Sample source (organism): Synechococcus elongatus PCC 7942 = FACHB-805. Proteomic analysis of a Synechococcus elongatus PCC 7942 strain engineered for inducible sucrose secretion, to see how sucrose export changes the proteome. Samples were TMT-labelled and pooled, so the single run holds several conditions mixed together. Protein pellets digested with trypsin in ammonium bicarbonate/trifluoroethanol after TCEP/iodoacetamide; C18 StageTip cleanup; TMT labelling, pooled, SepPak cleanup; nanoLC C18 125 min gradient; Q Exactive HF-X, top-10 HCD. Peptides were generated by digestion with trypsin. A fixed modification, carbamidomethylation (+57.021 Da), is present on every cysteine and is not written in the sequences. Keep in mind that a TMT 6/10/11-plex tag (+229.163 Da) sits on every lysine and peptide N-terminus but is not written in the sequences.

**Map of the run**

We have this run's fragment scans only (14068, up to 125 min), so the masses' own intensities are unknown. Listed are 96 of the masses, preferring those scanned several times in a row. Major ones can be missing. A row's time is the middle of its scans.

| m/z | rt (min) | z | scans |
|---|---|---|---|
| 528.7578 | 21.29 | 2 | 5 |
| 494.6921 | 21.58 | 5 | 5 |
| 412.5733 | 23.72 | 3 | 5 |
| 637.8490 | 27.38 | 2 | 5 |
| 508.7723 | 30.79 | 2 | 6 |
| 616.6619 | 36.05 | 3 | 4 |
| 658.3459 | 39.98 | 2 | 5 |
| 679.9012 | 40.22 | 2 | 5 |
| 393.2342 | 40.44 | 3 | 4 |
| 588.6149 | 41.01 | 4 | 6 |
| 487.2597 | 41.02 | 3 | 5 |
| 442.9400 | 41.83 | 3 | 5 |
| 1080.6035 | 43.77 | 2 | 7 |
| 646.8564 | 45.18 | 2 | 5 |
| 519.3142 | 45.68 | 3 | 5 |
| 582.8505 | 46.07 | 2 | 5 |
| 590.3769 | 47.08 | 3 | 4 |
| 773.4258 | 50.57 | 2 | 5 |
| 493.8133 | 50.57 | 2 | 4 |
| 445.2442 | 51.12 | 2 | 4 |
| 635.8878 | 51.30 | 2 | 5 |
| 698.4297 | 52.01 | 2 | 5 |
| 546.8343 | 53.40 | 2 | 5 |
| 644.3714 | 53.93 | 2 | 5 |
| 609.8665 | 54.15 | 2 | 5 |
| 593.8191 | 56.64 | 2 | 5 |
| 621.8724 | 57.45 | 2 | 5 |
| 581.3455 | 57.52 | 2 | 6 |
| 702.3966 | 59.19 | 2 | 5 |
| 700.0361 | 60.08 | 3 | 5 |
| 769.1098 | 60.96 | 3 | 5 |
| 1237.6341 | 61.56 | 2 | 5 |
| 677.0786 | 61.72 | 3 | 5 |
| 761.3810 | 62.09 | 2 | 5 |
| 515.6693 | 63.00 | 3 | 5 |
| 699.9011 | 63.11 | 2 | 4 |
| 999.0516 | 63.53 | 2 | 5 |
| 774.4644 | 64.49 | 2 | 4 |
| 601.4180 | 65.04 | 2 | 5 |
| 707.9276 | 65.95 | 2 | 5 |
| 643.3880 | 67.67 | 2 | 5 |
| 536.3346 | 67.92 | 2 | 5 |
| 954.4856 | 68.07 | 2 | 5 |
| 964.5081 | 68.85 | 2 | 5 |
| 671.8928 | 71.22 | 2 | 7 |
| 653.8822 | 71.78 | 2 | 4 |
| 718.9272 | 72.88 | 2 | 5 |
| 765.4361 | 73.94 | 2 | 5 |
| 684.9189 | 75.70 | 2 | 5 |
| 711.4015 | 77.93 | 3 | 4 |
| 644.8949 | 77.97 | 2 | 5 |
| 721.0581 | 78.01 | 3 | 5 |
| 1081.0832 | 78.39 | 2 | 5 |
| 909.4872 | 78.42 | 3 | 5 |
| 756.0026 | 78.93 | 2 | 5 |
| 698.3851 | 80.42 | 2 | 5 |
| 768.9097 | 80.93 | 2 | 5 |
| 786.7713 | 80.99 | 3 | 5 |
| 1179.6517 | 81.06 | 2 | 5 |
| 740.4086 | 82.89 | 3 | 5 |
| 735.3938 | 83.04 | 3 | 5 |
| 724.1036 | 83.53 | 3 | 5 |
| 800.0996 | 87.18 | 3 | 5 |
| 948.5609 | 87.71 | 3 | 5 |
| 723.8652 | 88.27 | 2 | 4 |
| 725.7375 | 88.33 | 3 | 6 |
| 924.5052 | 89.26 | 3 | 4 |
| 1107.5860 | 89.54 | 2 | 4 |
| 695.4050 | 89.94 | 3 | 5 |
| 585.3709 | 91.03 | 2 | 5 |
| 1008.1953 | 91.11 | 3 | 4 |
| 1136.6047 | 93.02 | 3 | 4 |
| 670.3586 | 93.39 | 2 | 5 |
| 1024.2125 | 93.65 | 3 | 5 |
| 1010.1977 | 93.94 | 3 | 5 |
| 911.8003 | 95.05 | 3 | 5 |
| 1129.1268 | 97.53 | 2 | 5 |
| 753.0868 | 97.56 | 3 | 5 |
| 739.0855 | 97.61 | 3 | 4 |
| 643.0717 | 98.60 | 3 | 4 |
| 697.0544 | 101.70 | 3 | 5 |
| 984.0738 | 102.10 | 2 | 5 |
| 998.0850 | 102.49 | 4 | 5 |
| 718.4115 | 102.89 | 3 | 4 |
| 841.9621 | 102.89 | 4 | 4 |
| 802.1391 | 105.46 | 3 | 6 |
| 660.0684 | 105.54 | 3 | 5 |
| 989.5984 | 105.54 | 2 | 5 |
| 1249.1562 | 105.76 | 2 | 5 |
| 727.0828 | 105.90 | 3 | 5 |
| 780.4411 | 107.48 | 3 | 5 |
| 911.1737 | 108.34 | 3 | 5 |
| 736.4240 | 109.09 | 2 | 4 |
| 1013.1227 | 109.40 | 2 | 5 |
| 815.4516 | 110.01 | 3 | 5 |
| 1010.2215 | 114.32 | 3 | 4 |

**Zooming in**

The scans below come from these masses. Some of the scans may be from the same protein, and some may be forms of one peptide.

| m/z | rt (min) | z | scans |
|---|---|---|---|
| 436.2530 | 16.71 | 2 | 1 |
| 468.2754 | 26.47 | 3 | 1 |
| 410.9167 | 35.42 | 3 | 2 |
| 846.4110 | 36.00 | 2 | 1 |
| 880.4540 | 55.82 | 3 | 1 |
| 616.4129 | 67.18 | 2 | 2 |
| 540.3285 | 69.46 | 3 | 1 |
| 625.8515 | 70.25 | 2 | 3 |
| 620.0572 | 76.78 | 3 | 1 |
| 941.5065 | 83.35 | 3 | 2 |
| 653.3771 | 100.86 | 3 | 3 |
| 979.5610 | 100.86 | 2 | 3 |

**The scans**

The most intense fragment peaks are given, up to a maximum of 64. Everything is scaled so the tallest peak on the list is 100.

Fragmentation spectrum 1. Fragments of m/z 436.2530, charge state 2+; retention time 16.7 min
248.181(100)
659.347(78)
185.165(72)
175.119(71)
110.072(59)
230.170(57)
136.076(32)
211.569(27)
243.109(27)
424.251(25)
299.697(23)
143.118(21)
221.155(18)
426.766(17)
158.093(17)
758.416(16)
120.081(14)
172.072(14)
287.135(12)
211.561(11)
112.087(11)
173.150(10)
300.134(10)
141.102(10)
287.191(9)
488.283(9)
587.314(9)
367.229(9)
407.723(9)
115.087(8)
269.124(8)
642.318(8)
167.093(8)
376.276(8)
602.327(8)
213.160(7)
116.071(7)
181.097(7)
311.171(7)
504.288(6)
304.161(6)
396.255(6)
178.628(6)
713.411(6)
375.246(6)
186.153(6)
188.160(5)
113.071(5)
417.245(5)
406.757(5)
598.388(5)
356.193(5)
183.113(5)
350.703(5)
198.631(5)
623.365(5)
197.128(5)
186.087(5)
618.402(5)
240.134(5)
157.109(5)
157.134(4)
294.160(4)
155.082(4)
Leading candidate: unassigned

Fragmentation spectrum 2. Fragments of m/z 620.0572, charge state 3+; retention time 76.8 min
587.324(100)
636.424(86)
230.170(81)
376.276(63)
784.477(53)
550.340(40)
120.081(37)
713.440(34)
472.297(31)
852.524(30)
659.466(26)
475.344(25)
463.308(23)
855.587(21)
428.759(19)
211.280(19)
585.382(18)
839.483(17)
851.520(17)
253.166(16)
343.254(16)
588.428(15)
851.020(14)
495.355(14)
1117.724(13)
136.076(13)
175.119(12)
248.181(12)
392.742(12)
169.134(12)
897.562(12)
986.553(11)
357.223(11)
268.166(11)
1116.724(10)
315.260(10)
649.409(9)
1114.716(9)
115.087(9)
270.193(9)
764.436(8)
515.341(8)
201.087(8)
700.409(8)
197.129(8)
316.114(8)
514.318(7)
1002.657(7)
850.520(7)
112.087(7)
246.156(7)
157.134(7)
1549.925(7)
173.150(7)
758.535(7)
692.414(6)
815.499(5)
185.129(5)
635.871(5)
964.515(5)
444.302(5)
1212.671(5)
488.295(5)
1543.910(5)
Leading candidate: LEDIRFPVALVK
Assignment confidence: 0.99
Source protein: Ribulose bisphosphate carboxylase large chain (cbbL, Q31NB3)
Labelled peaks:
587.324(100) b3
636.424(86) y9^2
230.170(81) cleaved tag
376.276(63) y1
784.477(53) none
550.340(40) none
120.081(37) imm. F
713.440(34) none
472.297(31) b2
852.524(30) none
659.466(26) y4
475.344(25) y2
463.308(23) none
855.587(21) y6
428.759(19) b5^2
211.280(19) none
585.382(18) none
839.483(17) b5-NH3
851.520(17) none
253.166(16) none
343.254(16) b1
588.428(15) y3
851.020(14) none
495.355(14) none
1117.724(13) none
136.076(13) none
175.119(12) none
248.181(12) none
392.742(12) none
169.134(12) internal PV-CO
897.562(12) none
986.553(11) b6-NH3
357.223(11) none
268.166(11) internal PVA
1116.724(10) none
315.260(10) a1
649.409(9) none
1114.716(9) none
115.087(9) none
270.193(9) internal IR
764.436(8) none
515.341(8) none
201.087(8) none
700.409(8) b4
197.129(8) internal PV
316.114(8) none
514.318(7) none
1002.657(7) y7
850.520(7) none
112.087(7) imm. R-NH3
246.156(7) none
157.134(7) internal AL-CO
1549.925(7) none
173.150(7) none
758.535(7) y5
692.414(6) b10^2
815.499(5) none
185.129(5) internal AL
635.871(5) b9^2
964.515(5) none
444.302(5) a2
1212.671(5) none
488.295(5) none
1543.910(5) none

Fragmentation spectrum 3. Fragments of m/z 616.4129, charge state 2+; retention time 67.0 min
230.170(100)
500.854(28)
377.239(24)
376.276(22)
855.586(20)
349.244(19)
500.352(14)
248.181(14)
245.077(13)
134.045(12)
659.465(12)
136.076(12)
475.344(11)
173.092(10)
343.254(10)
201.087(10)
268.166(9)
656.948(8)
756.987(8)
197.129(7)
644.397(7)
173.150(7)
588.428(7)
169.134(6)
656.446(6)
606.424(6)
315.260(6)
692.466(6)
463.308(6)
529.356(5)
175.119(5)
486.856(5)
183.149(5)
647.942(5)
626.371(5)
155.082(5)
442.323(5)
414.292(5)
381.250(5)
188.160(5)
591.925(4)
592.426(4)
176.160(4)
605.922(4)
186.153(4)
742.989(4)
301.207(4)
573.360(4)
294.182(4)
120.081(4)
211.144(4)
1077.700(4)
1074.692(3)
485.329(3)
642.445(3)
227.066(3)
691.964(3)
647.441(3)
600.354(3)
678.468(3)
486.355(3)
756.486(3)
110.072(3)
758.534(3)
Relative to scan 2, this peptide measures about 626.34 Da lighter. Recurring here: that scan's y1, y2, y3, y4, y5 and y6.
Leading candidate: FPVALVK
Assignment confidence: 0.99
Source protein: Ribulose bisphosphate carboxylase large chain (cbbL, Q31NB3)
Labelled peaks:
230.170(100) cleaved tag
500.854(28) none
377.239(24) b1
376.276(22) y1
855.586(20) y6
349.244(19) a1
500.352(14) none
248.181(14) none
245.077(13) none
134.045(12) none
659.465(12) y4
136.076(12) none
475.344(11) y2
173.092(10) none
343.254(10) none
201.087(10) none
268.166(9) internal PVA
656.948(8) none
756.987(8) none
197.129(7) none
644.397(7) b4
173.150(7) none
588.428(7) y3
169.134(6) none
656.446(6) none
606.424(6) none
315.260(6) none
692.466(6) none
463.308(6) none
529.356(5) none
175.119(5) none
486.856(5) none
183.149(5) none
647.942(5) none
626.371(5) none
155.082(5) none
442.323(5) none
414.292(5) none
381.250(5) internal PVAL
188.160(5) none
591.925(4) none
592.426(4) none
176.160(4) none
605.922(4) none
186.153(4) none
742.989(4) none
301.207(4) none
573.360(4) b3
294.182(4) none
120.081(4) imm. F
211.144(4) none
1077.700(4) none
1074.692(3) none
485.329(3) none
642.445(3) y4-NH3
227.066(3) none
691.964(3) none
647.441(3) none
600.354(3) none
678.468(3) none
486.355(3) none
756.486(3) none
110.072(3) none
758.534(3) y5

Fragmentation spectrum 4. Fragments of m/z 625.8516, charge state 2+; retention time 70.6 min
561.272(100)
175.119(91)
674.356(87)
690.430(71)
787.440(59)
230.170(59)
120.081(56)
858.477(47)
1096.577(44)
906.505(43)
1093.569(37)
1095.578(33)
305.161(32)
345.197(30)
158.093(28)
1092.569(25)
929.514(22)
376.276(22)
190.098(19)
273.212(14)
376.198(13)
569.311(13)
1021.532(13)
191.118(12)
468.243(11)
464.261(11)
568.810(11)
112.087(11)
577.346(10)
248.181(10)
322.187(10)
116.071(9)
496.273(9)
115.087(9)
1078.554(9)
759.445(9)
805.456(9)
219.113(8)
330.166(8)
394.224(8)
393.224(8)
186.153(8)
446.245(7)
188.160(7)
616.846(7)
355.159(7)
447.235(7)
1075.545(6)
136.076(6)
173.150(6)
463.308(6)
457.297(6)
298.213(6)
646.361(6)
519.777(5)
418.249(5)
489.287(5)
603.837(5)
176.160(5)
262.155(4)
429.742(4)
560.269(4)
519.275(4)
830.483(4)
Leading candidate: DTDLLAAFR
Assignment confidence: 0.99
Source protein: Ribulose bisphosphate carboxylase large chain (cbbL, Q31NB3)
Labelled peaks:
561.272(100) b3
175.119(91) y1
674.356(87) b4
690.430(71) y6
787.440(59) b5
230.170(59) cleaved tag
120.081(56) imm. F
858.477(47) b6
1096.577(44) none
906.505(43) y8
1093.569(37) none
1095.578(33) none
305.161(32) y2-NH3
345.197(30) b1
158.093(28) y1-NH3
1092.569(25) none
929.514(22) b7
376.276(22) none
190.098(19) none
273.212(14) none
376.198(13) y3-NH3
569.311(13) none
1021.532(13) none
191.118(12) internal AF-CO
468.243(11) none
464.261(11) y4
568.810(11) none
112.087(11) imm. R-NH3
577.346(10) y5
248.181(10) none
322.187(10) y2
116.071(9) none
496.273(9) none
115.087(9) none
1078.554(9) none
759.445(9) a5
805.456(9) y7
219.113(8) internal AF
330.166(8) internal TDL
394.224(8) y7-H2O^2
393.224(8) y3
186.153(8) none
446.245(7) b2
188.160(7) none
616.846(7) parent-H2O^2
355.159(7) none
447.235(7) y4-NH3
1075.545(6) none
136.076(6) none
173.150(6) none
463.308(6) none
457.297(6) none
298.213(6) internal LLA
646.361(6) a4
519.777(5) none
418.249(5) a2
489.287(5) none
603.837(5) none
176.160(5) none
262.155(4) none
429.742(4) none
560.269(4) none
519.275(4) none
830.483(4) a6

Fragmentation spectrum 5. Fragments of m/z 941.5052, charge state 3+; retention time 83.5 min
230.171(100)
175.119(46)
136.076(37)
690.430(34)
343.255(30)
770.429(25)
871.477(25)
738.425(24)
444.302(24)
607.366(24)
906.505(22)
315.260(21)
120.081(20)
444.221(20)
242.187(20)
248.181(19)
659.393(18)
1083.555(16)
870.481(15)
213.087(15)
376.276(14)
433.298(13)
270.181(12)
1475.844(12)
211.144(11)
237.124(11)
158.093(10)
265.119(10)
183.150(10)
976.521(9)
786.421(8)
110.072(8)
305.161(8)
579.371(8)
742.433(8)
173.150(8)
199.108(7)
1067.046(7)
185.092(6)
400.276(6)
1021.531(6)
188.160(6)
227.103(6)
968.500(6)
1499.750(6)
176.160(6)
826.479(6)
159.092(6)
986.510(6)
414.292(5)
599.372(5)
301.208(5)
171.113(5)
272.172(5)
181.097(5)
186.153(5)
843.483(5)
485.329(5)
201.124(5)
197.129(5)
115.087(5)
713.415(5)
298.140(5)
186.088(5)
Compared with scan 4, the neutral mass is about 1571.81 Da heavier. Shared peaks include that scan's y1, y6 and y8.
Leading candidate: LTYYTPDYTPKDTDLLAAFR
Assignment confidence: 0.99
Source protein: Ribulose bisphosphate carboxylase large chain (cbbL, Q31NB3)
Labelled peaks:
230.171(100) cleaved tag
175.119(46) y1
136.076(37) imm. Y
690.430(34) y6
343.255(30) b1
770.429(25) b4
871.477(25) b5
738.425(24) y11^2
444.302(24) b2
607.366(24) b3
906.505(22) y8
315.260(21) a1
120.081(20) imm. F
444.221(20) none
242.187(20) none
248.181(19) none
659.393(18) none
1083.555(16) b7
870.481(15) y13^2
213.087(15) internal PD
376.276(14) none
433.298(13) none
270.181(12) none
1475.844(12) y11
211.144(11) none
237.124(11) internal TY-CO
158.093(10) y1-NH3
265.119(10) internal TY
183.150(10) none
976.521(9) y15^2
786.421(8) internal PKDTD
110.072(8) none
305.161(8) y2-NH3
579.371(8) a3
742.433(8) a4
173.150(8) none
199.108(7) internal TP
1067.046(7) b14^2
185.092(6) internal PD-CO
400.276(6) none
1021.531(6) y9
188.160(6) none
227.103(6) none
968.500(6) none
1499.750(6) none
176.160(6) none
826.479(6) none
159.092(6) none
986.510(6) none
414.292(5) none
599.372(5) none
301.208(5) none
171.113(5) internal TP-CO
272.172(5) none
181.097(5) internal TP-H2O
186.153(5) none
843.483(5) a5
485.329(5) none
201.124(5) none
197.129(5) none
115.087(5) none
713.415(5) none
298.140(5) none
186.088(5) none

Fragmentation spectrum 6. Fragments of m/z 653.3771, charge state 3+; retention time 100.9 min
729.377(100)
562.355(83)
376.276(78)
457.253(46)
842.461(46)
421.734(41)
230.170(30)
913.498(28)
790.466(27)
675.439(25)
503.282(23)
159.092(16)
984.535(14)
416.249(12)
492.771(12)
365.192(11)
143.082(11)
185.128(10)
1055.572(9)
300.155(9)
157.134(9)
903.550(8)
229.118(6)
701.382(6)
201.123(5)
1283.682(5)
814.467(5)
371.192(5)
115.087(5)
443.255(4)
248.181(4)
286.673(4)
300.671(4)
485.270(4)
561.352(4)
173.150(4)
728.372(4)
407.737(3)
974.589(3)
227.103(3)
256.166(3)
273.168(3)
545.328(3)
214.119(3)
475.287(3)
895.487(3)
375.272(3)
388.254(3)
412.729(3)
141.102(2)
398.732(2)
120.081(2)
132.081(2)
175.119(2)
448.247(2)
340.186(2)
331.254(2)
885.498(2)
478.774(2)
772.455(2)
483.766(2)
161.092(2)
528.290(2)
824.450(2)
Leading candidate: WSPELAAALDLWK
Assignment confidence: 0.99
Source protein: Ribulose bisphosphate carboxylase large chain (cbbL, Q31NB3)
Labelled peaks:
729.377(100) b4
562.355(83) y2
376.276(78) y1
457.253(46) none
842.461(46) b5
421.734(41) none
230.170(30) cleaved tag
913.498(28) b6
790.466(27) y4
675.439(25) y3
503.282(23) b2
159.092(16) imm. W
984.535(14) b7
416.249(12) b1
492.771(12) none
365.192(11) none
143.082(11) internal AA
185.128(10) internal LA
1055.572(9) b8
300.155(9) internal ALD
157.134(9) internal LA-CO
903.550(8) y5
229.118(6) internal LD
701.382(6) a4
201.123(5) internal LD-CO
1283.682(5) b10
814.467(5) a5
371.192(5) internal AALD
115.087(5) internal AA-CO
443.255(4) none
248.181(4) none
286.673(4) none
300.671(4) none
485.270(4) b2-H2O
561.352(4) none
173.150(4) none
728.372(4) none
407.737(3) none
974.589(3) y6
227.103(3) internal PE
256.166(3) internal LAA
273.168(3) y2-NH3^2
545.328(3) y2-NH3
214.119(3) internal AAA
475.287(3) a2
895.487(3) b6-H2O
375.272(3) none
388.254(3) a1
412.729(3) none
141.102(2) none
398.732(2) none
120.081(2) none
132.081(2) none
175.119(2) none
448.247(2) none
340.186(2) internal PEL
331.254(2) none
885.498(2) a6
478.774(2) none
772.455(2) y4-H2O
483.766(2) none
161.092(2) none
528.290(2) none
824.450(2) b5-H2O

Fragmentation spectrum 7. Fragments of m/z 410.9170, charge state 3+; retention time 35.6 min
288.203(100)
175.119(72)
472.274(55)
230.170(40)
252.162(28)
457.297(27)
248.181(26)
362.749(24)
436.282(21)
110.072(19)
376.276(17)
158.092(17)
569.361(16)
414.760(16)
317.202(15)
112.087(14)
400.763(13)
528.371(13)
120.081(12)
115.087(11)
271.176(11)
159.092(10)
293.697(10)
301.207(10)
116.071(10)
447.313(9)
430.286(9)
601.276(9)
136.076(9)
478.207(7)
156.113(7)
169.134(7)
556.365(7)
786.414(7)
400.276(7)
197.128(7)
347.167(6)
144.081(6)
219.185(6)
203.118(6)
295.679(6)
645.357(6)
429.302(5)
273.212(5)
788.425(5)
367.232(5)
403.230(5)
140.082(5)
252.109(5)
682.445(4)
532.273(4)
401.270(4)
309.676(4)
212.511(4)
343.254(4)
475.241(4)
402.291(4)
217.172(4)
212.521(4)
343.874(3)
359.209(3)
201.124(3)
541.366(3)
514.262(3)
Leading candidate: SLRLEDIR
Assignment confidence: 0.99
Source protein: Ribulose bisphosphate carboxylase large chain (cbbL, Q31NB3)
Labelled peaks:
288.203(100) y2
175.119(72) y1
472.274(55) b6^2
230.170(40) cleaved tag
252.162(28) none
457.297(27) none
248.181(26) none
362.749(24) none
436.282(21) none
110.072(19) none
376.276(17) none
158.092(17) y1-NH3
569.361(16) b3-NH3
414.760(16) b5^2
317.202(15) b1
112.087(14) imm. R-NH3
400.763(13) none
528.371(13) none
120.081(12) none
115.087(11) none
271.176(11) y2-NH3
159.092(10) none
293.697(10) b3^2
301.207(10) none
116.071(10) none
447.313(9) none
430.286(9) b2
601.276(9) none
136.076(9) none
478.207(7) none
156.113(7) none
169.134(7) none
556.365(7) none
786.414(7) none
400.276(7) none
197.128(7) none
347.167(6) none
144.081(6) none
219.185(6) none
203.118(6) none
295.679(6) none
645.357(6) y5
429.302(5) none
273.212(5) none
788.425(5) none
367.232(5) none
403.230(5) y3
140.082(5) none
252.109(5) none
682.445(4) b4-NH3
532.273(4) y4
401.270(4) none
309.676(4) none
212.511(4) none
343.254(4) none
475.241(4) none
402.291(4) a2
217.172(4) none
212.521(4) none
343.874(3) none
359.209(3) none
201.124(3) none
541.366(3) none
514.262(3) y4-H2O

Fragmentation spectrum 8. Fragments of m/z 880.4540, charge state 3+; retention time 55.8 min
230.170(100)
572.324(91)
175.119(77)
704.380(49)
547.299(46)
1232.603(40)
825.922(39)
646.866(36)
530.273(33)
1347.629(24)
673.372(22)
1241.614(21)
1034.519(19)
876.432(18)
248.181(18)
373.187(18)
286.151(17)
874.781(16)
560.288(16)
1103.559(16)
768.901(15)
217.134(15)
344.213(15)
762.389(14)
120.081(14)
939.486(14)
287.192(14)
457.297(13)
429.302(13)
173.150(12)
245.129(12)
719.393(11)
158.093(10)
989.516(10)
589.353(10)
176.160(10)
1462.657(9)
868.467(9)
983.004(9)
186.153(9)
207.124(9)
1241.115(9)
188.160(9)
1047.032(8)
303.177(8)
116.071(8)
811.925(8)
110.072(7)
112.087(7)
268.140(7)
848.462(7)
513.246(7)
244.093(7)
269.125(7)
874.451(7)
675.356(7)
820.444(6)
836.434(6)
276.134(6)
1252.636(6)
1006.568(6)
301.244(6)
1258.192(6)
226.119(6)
Leading candidate: GGLDFTKDDENINSQPFQR
Assignment confidence: 0.99
Source protein: Ribulose bisphosphate carboxylase large chain (cbbL, Q31NB3)
Labelled peaks:
230.170(100) cleaved tag
572.324(91) b4
175.119(77) y1
704.380(49) b9^2
547.299(46) y4
1232.603(40) y10
825.922(39) b11^2
646.866(36) b8^2
530.273(33) y4-NH3
1347.629(24) y11
673.372(22) none
1241.614(21) none
1034.519(19) y15^2
876.432(18) y7
248.181(18) none
373.187(18) y6-NH3^2
286.151(17) y2-NH3
874.781(16) parent-NH3^3
560.288(16) none
1103.559(16) y9
768.901(15) b10^2
217.134(15) internal PF-CO
344.213(15) b2
762.389(14) y6
120.081(14) imm. F
939.486(14) b13^2
287.192(14) b1
457.297(13) b3
429.302(13) a3
173.150(12) none
245.129(12) internal PF
719.393(11) b5
158.093(10) y1-NH3
989.516(10) y8
589.353(10) b7^2
176.160(10) none
1462.657(9) y12
868.467(9) none
983.004(9) b14^2
186.153(9) none
207.124(9) none
1241.115(9) none
188.160(9) none
1047.032(8) b15^2
303.177(8) y2
116.071(8) none
811.925(8) none
110.072(7) none
112.087(7) imm. R-NH3
268.140(7) none
848.462(7) none
513.246(7) none
244.093(7) internal EN
269.125(7) none
874.451(7) parent-H2O^3
675.356(7) y5
820.444(6) b6
836.434(6) none
276.134(6) internal FQ
1252.636(6) none
1006.568(6) none
301.244(6) none
1258.192(6) none
226.119(6) internal QP

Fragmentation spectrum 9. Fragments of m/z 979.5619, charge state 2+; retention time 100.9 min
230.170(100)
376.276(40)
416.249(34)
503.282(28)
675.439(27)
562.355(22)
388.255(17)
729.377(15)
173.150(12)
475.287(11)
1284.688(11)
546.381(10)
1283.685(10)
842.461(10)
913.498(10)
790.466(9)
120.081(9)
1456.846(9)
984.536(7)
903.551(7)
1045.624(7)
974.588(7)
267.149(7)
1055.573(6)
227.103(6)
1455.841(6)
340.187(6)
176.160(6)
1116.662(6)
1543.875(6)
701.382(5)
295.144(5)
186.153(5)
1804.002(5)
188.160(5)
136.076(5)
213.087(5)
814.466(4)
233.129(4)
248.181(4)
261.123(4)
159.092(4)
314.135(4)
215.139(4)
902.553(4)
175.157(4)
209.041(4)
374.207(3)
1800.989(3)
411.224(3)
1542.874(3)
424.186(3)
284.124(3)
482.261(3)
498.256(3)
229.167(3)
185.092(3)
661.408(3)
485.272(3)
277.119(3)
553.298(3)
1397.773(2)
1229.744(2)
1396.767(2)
The same neutral mass as scan 6, in a different charge state and at about the same time. The peaks in common include that scan's b8, b10, y1, y2, y3, y4, y5 and y6.
Leading candidate: WSPELAAALDLWK
Assignment confidence: 0.99
Source protein: Ribulose bisphosphate carboxylase large chain (cbbL, Q31NB3)
Labelled peaks:
230.170(100) cleaved tag
376.276(40) y1
416.249(34) b1
503.282(28) b2
675.439(27) y3
562.355(22) y2
388.255(17) a1
729.377(15) b4
173.150(12) none
475.287(11) a2
1284.688(11) b10 isotope
546.381(10) none
1283.685(10) b10
842.461(10) b5
913.498(10) b6
790.466(9) y4
120.081(9) none
1456.846(9) y11 isotope
984.536(7) b7
903.551(7) y5
1045.624(7) y7
974.588(7) y6
267.149(7) none
1055.573(6) b8
227.103(6) internal PE
1455.841(6) y11
340.187(6) internal PEL
176.160(6) none
1116.662(6) y8
1543.875(6) y12 isotope
701.382(5) a4
295.144(5) none
186.153(5) none
1804.002(5) none
188.160(5) none
136.076(5) none
213.087(5) none
814.466(4) a5
233.129(4) none
248.181(4) none
261.123(4) none
159.092(4) imm. W
314.135(4) internal SPE
215.139(4) none
902.553(4) none
175.157(4) none
209.041(4) none
374.207(3) none
1800.989(3) none
411.224(3) internal PELA
1542.874(3) y12
424.186(3) none
284.124(3) none
482.261(3) internal PELAA
498.256(3) none
229.167(3) none
185.092(3) internal SP
661.408(3) none
485.272(3) b2-H2O
277.119(3) none
553.298(3) internal PELAAA
1397.773(2) b11 isotope
1229.744(2) y9
1396.767(2) b11

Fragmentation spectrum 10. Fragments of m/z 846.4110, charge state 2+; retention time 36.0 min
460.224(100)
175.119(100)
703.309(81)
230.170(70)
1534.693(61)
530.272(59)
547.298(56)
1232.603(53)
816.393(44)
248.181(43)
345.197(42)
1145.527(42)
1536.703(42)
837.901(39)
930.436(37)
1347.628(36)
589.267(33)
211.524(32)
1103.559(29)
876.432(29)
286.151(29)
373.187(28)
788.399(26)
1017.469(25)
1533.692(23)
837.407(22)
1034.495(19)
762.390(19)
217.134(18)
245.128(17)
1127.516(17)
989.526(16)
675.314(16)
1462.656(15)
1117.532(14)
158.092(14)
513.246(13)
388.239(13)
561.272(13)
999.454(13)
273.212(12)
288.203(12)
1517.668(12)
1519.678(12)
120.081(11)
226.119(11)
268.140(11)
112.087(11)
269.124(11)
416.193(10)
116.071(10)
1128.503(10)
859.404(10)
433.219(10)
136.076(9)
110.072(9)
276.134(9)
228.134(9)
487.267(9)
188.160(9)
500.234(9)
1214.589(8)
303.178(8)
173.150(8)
Relative to scan 8, this peptide measures about 947.53 Da lighter. The peaks in common include that scan's y1, y2, y4, y6, y7, y9, y10 and y11.
Leading candidate: DDENINSQPFQR
Assignment confidence: 0.99
Source protein: Ribulose bisphosphate carboxylase large chain (cbbL, Q31NB3)
Labelled peaks:
460.224(100) b2
175.119(100) y1
703.309(81) b4
230.170(70) cleaved tag
1534.693(61) none
530.272(59) y4-NH3
547.298(56) y4
1232.603(53) y10
816.393(44) b5
248.181(43) none
345.197(42) b1
1145.527(42) b8
1536.703(42) none
837.901(39) parent-NH3^2
930.436(37) b6
1347.628(36) y11
589.267(33) b3
211.524(32) none
1103.559(29) y9
876.432(29) y7
286.151(29) y2-NH3
373.187(28) y6-NH3^2
788.399(26) a5
1017.469(25) b7
1533.692(23) none
837.407(22) parent-H2O^2
1034.495(19) none
762.390(19) y6
217.134(18) internal PF-CO
245.128(17) internal PF
1127.516(17) b8-H2O
989.526(16) none
675.314(16) a4
1462.656(15) none
1117.532(14) a8
158.092(14) y1-NH3
513.246(13) none
388.239(13) none
561.272(13) a3
999.454(13) b7-H2O
273.212(12) none
288.203(12) none
1517.668(12) none
1519.678(12) none
120.081(11) imm. F
226.119(11) internal QP
268.140(11) none
112.087(11) imm. R-NH3
269.124(11) none
416.193(10) none
116.071(10) none
1128.503(10) b8-NH3
859.404(10) y7-NH3
433.219(10) y3-NH3
136.076(9) none
110.072(9) none
276.134(9) internal FQ
228.134(9) internal NI
487.267(9) none
188.160(9) none
500.234(9) none
1214.589(8) y10-H2O
303.178(8) y2
173.150(8) none

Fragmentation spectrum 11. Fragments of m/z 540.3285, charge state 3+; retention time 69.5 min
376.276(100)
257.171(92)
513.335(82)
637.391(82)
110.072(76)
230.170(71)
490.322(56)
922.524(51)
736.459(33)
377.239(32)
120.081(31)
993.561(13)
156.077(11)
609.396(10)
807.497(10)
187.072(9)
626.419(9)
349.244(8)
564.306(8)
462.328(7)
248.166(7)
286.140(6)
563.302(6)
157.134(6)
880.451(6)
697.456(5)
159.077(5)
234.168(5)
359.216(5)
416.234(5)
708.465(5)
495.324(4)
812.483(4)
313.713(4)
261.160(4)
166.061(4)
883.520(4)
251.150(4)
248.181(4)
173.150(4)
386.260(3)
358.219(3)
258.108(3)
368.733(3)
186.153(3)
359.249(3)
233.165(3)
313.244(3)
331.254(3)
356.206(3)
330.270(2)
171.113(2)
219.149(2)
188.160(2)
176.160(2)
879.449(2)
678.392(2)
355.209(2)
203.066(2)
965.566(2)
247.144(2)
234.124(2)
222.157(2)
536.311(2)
Leading candidate: FLFVADAIHK
Assignment confidence: 0.99
Source protein: Ribulose bisphosphate carboxylase large chain (cbbL, Q31NB3)
Labelled peaks:
376.276(100) y1
257.171(92) y2^2
513.335(82) y2
637.391(82) b3
110.072(76) imm. H
230.170(71) cleaved tag
490.322(56) b2
922.524(51) b6
736.459(33) b4
377.239(32) b1
120.081(31) imm. F
993.561(13) b7
156.077(11) none
609.396(10) a3
807.497(10) b5
187.072(9) internal AD
626.419(9) y3
349.244(8) a1
564.306(8) none
462.328(7) a2
248.166(7) none
286.140(6) internal VAD
563.302(6) none
157.134(6) none
880.451(6) none
697.456(5) y4
159.077(5) internal AD-CO
234.168(5) none
359.216(5) none
416.234(5) none
708.465(5) a4
495.324(4) y2-H2O
812.483(4) y5
313.713(4) y3^2
261.160(4) internal LF
166.061(4) none
883.520(4) y6
251.150(4) internal IH
248.181(4) none
173.150(4) none
386.260(3) none
358.219(3) none
258.108(3) internal ADA
368.733(3) none
186.153(3) none
359.249(3) y1-NH3
233.165(3) internal LF-CO
313.244(3) none
331.254(3) none
356.206(3) none
330.270(2) none
171.113(2) internal VA
219.149(2) internal FV-CO
188.160(2) none
176.160(2) none
879.449(2) none
678.392(2) none
355.209(2) none
203.066(2) none
965.566(2) y7-NH3
247.144(2) internal FV
234.124(2) none
222.157(2) none
536.311(2) none

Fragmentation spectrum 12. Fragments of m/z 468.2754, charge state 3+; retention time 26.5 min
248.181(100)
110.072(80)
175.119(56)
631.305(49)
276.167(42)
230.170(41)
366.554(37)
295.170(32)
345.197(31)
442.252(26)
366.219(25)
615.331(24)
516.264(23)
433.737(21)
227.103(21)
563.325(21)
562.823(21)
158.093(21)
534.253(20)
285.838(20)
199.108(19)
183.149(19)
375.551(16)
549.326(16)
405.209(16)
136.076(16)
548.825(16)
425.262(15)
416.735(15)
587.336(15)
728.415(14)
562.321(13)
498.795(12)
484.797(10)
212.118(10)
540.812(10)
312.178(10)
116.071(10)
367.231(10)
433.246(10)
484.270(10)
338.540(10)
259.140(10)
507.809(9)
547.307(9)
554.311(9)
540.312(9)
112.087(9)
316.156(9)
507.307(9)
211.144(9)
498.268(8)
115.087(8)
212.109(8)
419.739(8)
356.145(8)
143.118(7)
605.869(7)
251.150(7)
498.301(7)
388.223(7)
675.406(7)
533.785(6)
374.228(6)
Leading candidate: DNGVLLHIHR
Assignment confidence: 0.99
Source protein: Ribulose bisphosphate carboxylase large chain (cbbL, Q31NB3)
Labelled peaks:
248.181(100) none
110.072(80) imm. H
175.119(56) y1
631.305(49) none
276.167(42) none
230.170(41) cleaved tag
366.554(37) none
295.170(32) none
345.197(31) b1
442.252(26) none
366.219(25) none
615.331(24) b4
516.264(23) b3
433.737(21) none
227.103(21) none
563.325(21) none
562.823(21) none
158.093(21) y1-NH3
534.253(20) none
285.838(20) none
199.108(19) none
183.149(19) none
375.551(16) none
549.326(16) none
405.209(16) none
136.076(16) none
548.825(16) none
425.262(15) y3
416.735(15) none
587.336(15) a4
728.415(14) b5
562.321(13) y4
498.795(12) none
484.797(10) none
212.118(10) none
540.812(10) none
312.178(10) y2
116.071(10) none
367.231(10) none
433.246(10) none
484.270(10) none
338.540(10) none
259.140(10) none
507.809(9) none
547.307(9) none
554.311(9) none
540.312(9) none
112.087(9) imm. R-NH3
316.156(9) none
507.307(9) none
211.144(9) none
498.268(8) none
115.087(8) none
212.109(8) none
419.739(8) none
356.145(8) none
143.118(7) none
605.869(7) none
251.150(7) none
498.301(7) none
388.223(7) none
675.406(7) y5
533.785(6) none
374.228(6) none

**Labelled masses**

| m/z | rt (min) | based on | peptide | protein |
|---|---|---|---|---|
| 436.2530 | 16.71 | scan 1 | no label | - |
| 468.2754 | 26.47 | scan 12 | DNGVLLHIHR | cbbL |
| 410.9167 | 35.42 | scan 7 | SLRLEDIR | cbbL |
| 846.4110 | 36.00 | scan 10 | DDENINSQPFQR | cbbL |
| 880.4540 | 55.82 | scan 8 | GGLDFTKDDENINSQPFQR | cbbL |
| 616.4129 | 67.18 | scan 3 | FPVALVK | cbbL |
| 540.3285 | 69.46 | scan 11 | FLFVADAIHK | cbbL |
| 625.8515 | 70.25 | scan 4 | DTDLLAAFR | cbbL |
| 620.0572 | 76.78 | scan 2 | LEDIRFPVALVK | cbbL |
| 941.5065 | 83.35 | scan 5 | LTYYTPDYTPKDTDLLAAFR | cbbL |
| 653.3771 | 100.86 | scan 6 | WSPELAAALDLWK | cbbL |
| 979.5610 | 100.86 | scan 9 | WSPELAAALDLWK | cbbL |

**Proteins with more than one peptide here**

- Scans 2, 3, 4, 5, 6, 7, 8, 9, 10, 11 and 12: 10 peptides of Ribulose bisphosphate carboxylase large chain (cbbL, Q31NB3). These scans cover residues 19-38, 129-143, 192-210, 215-224, 283-292 and 448-460 of its 472 residues.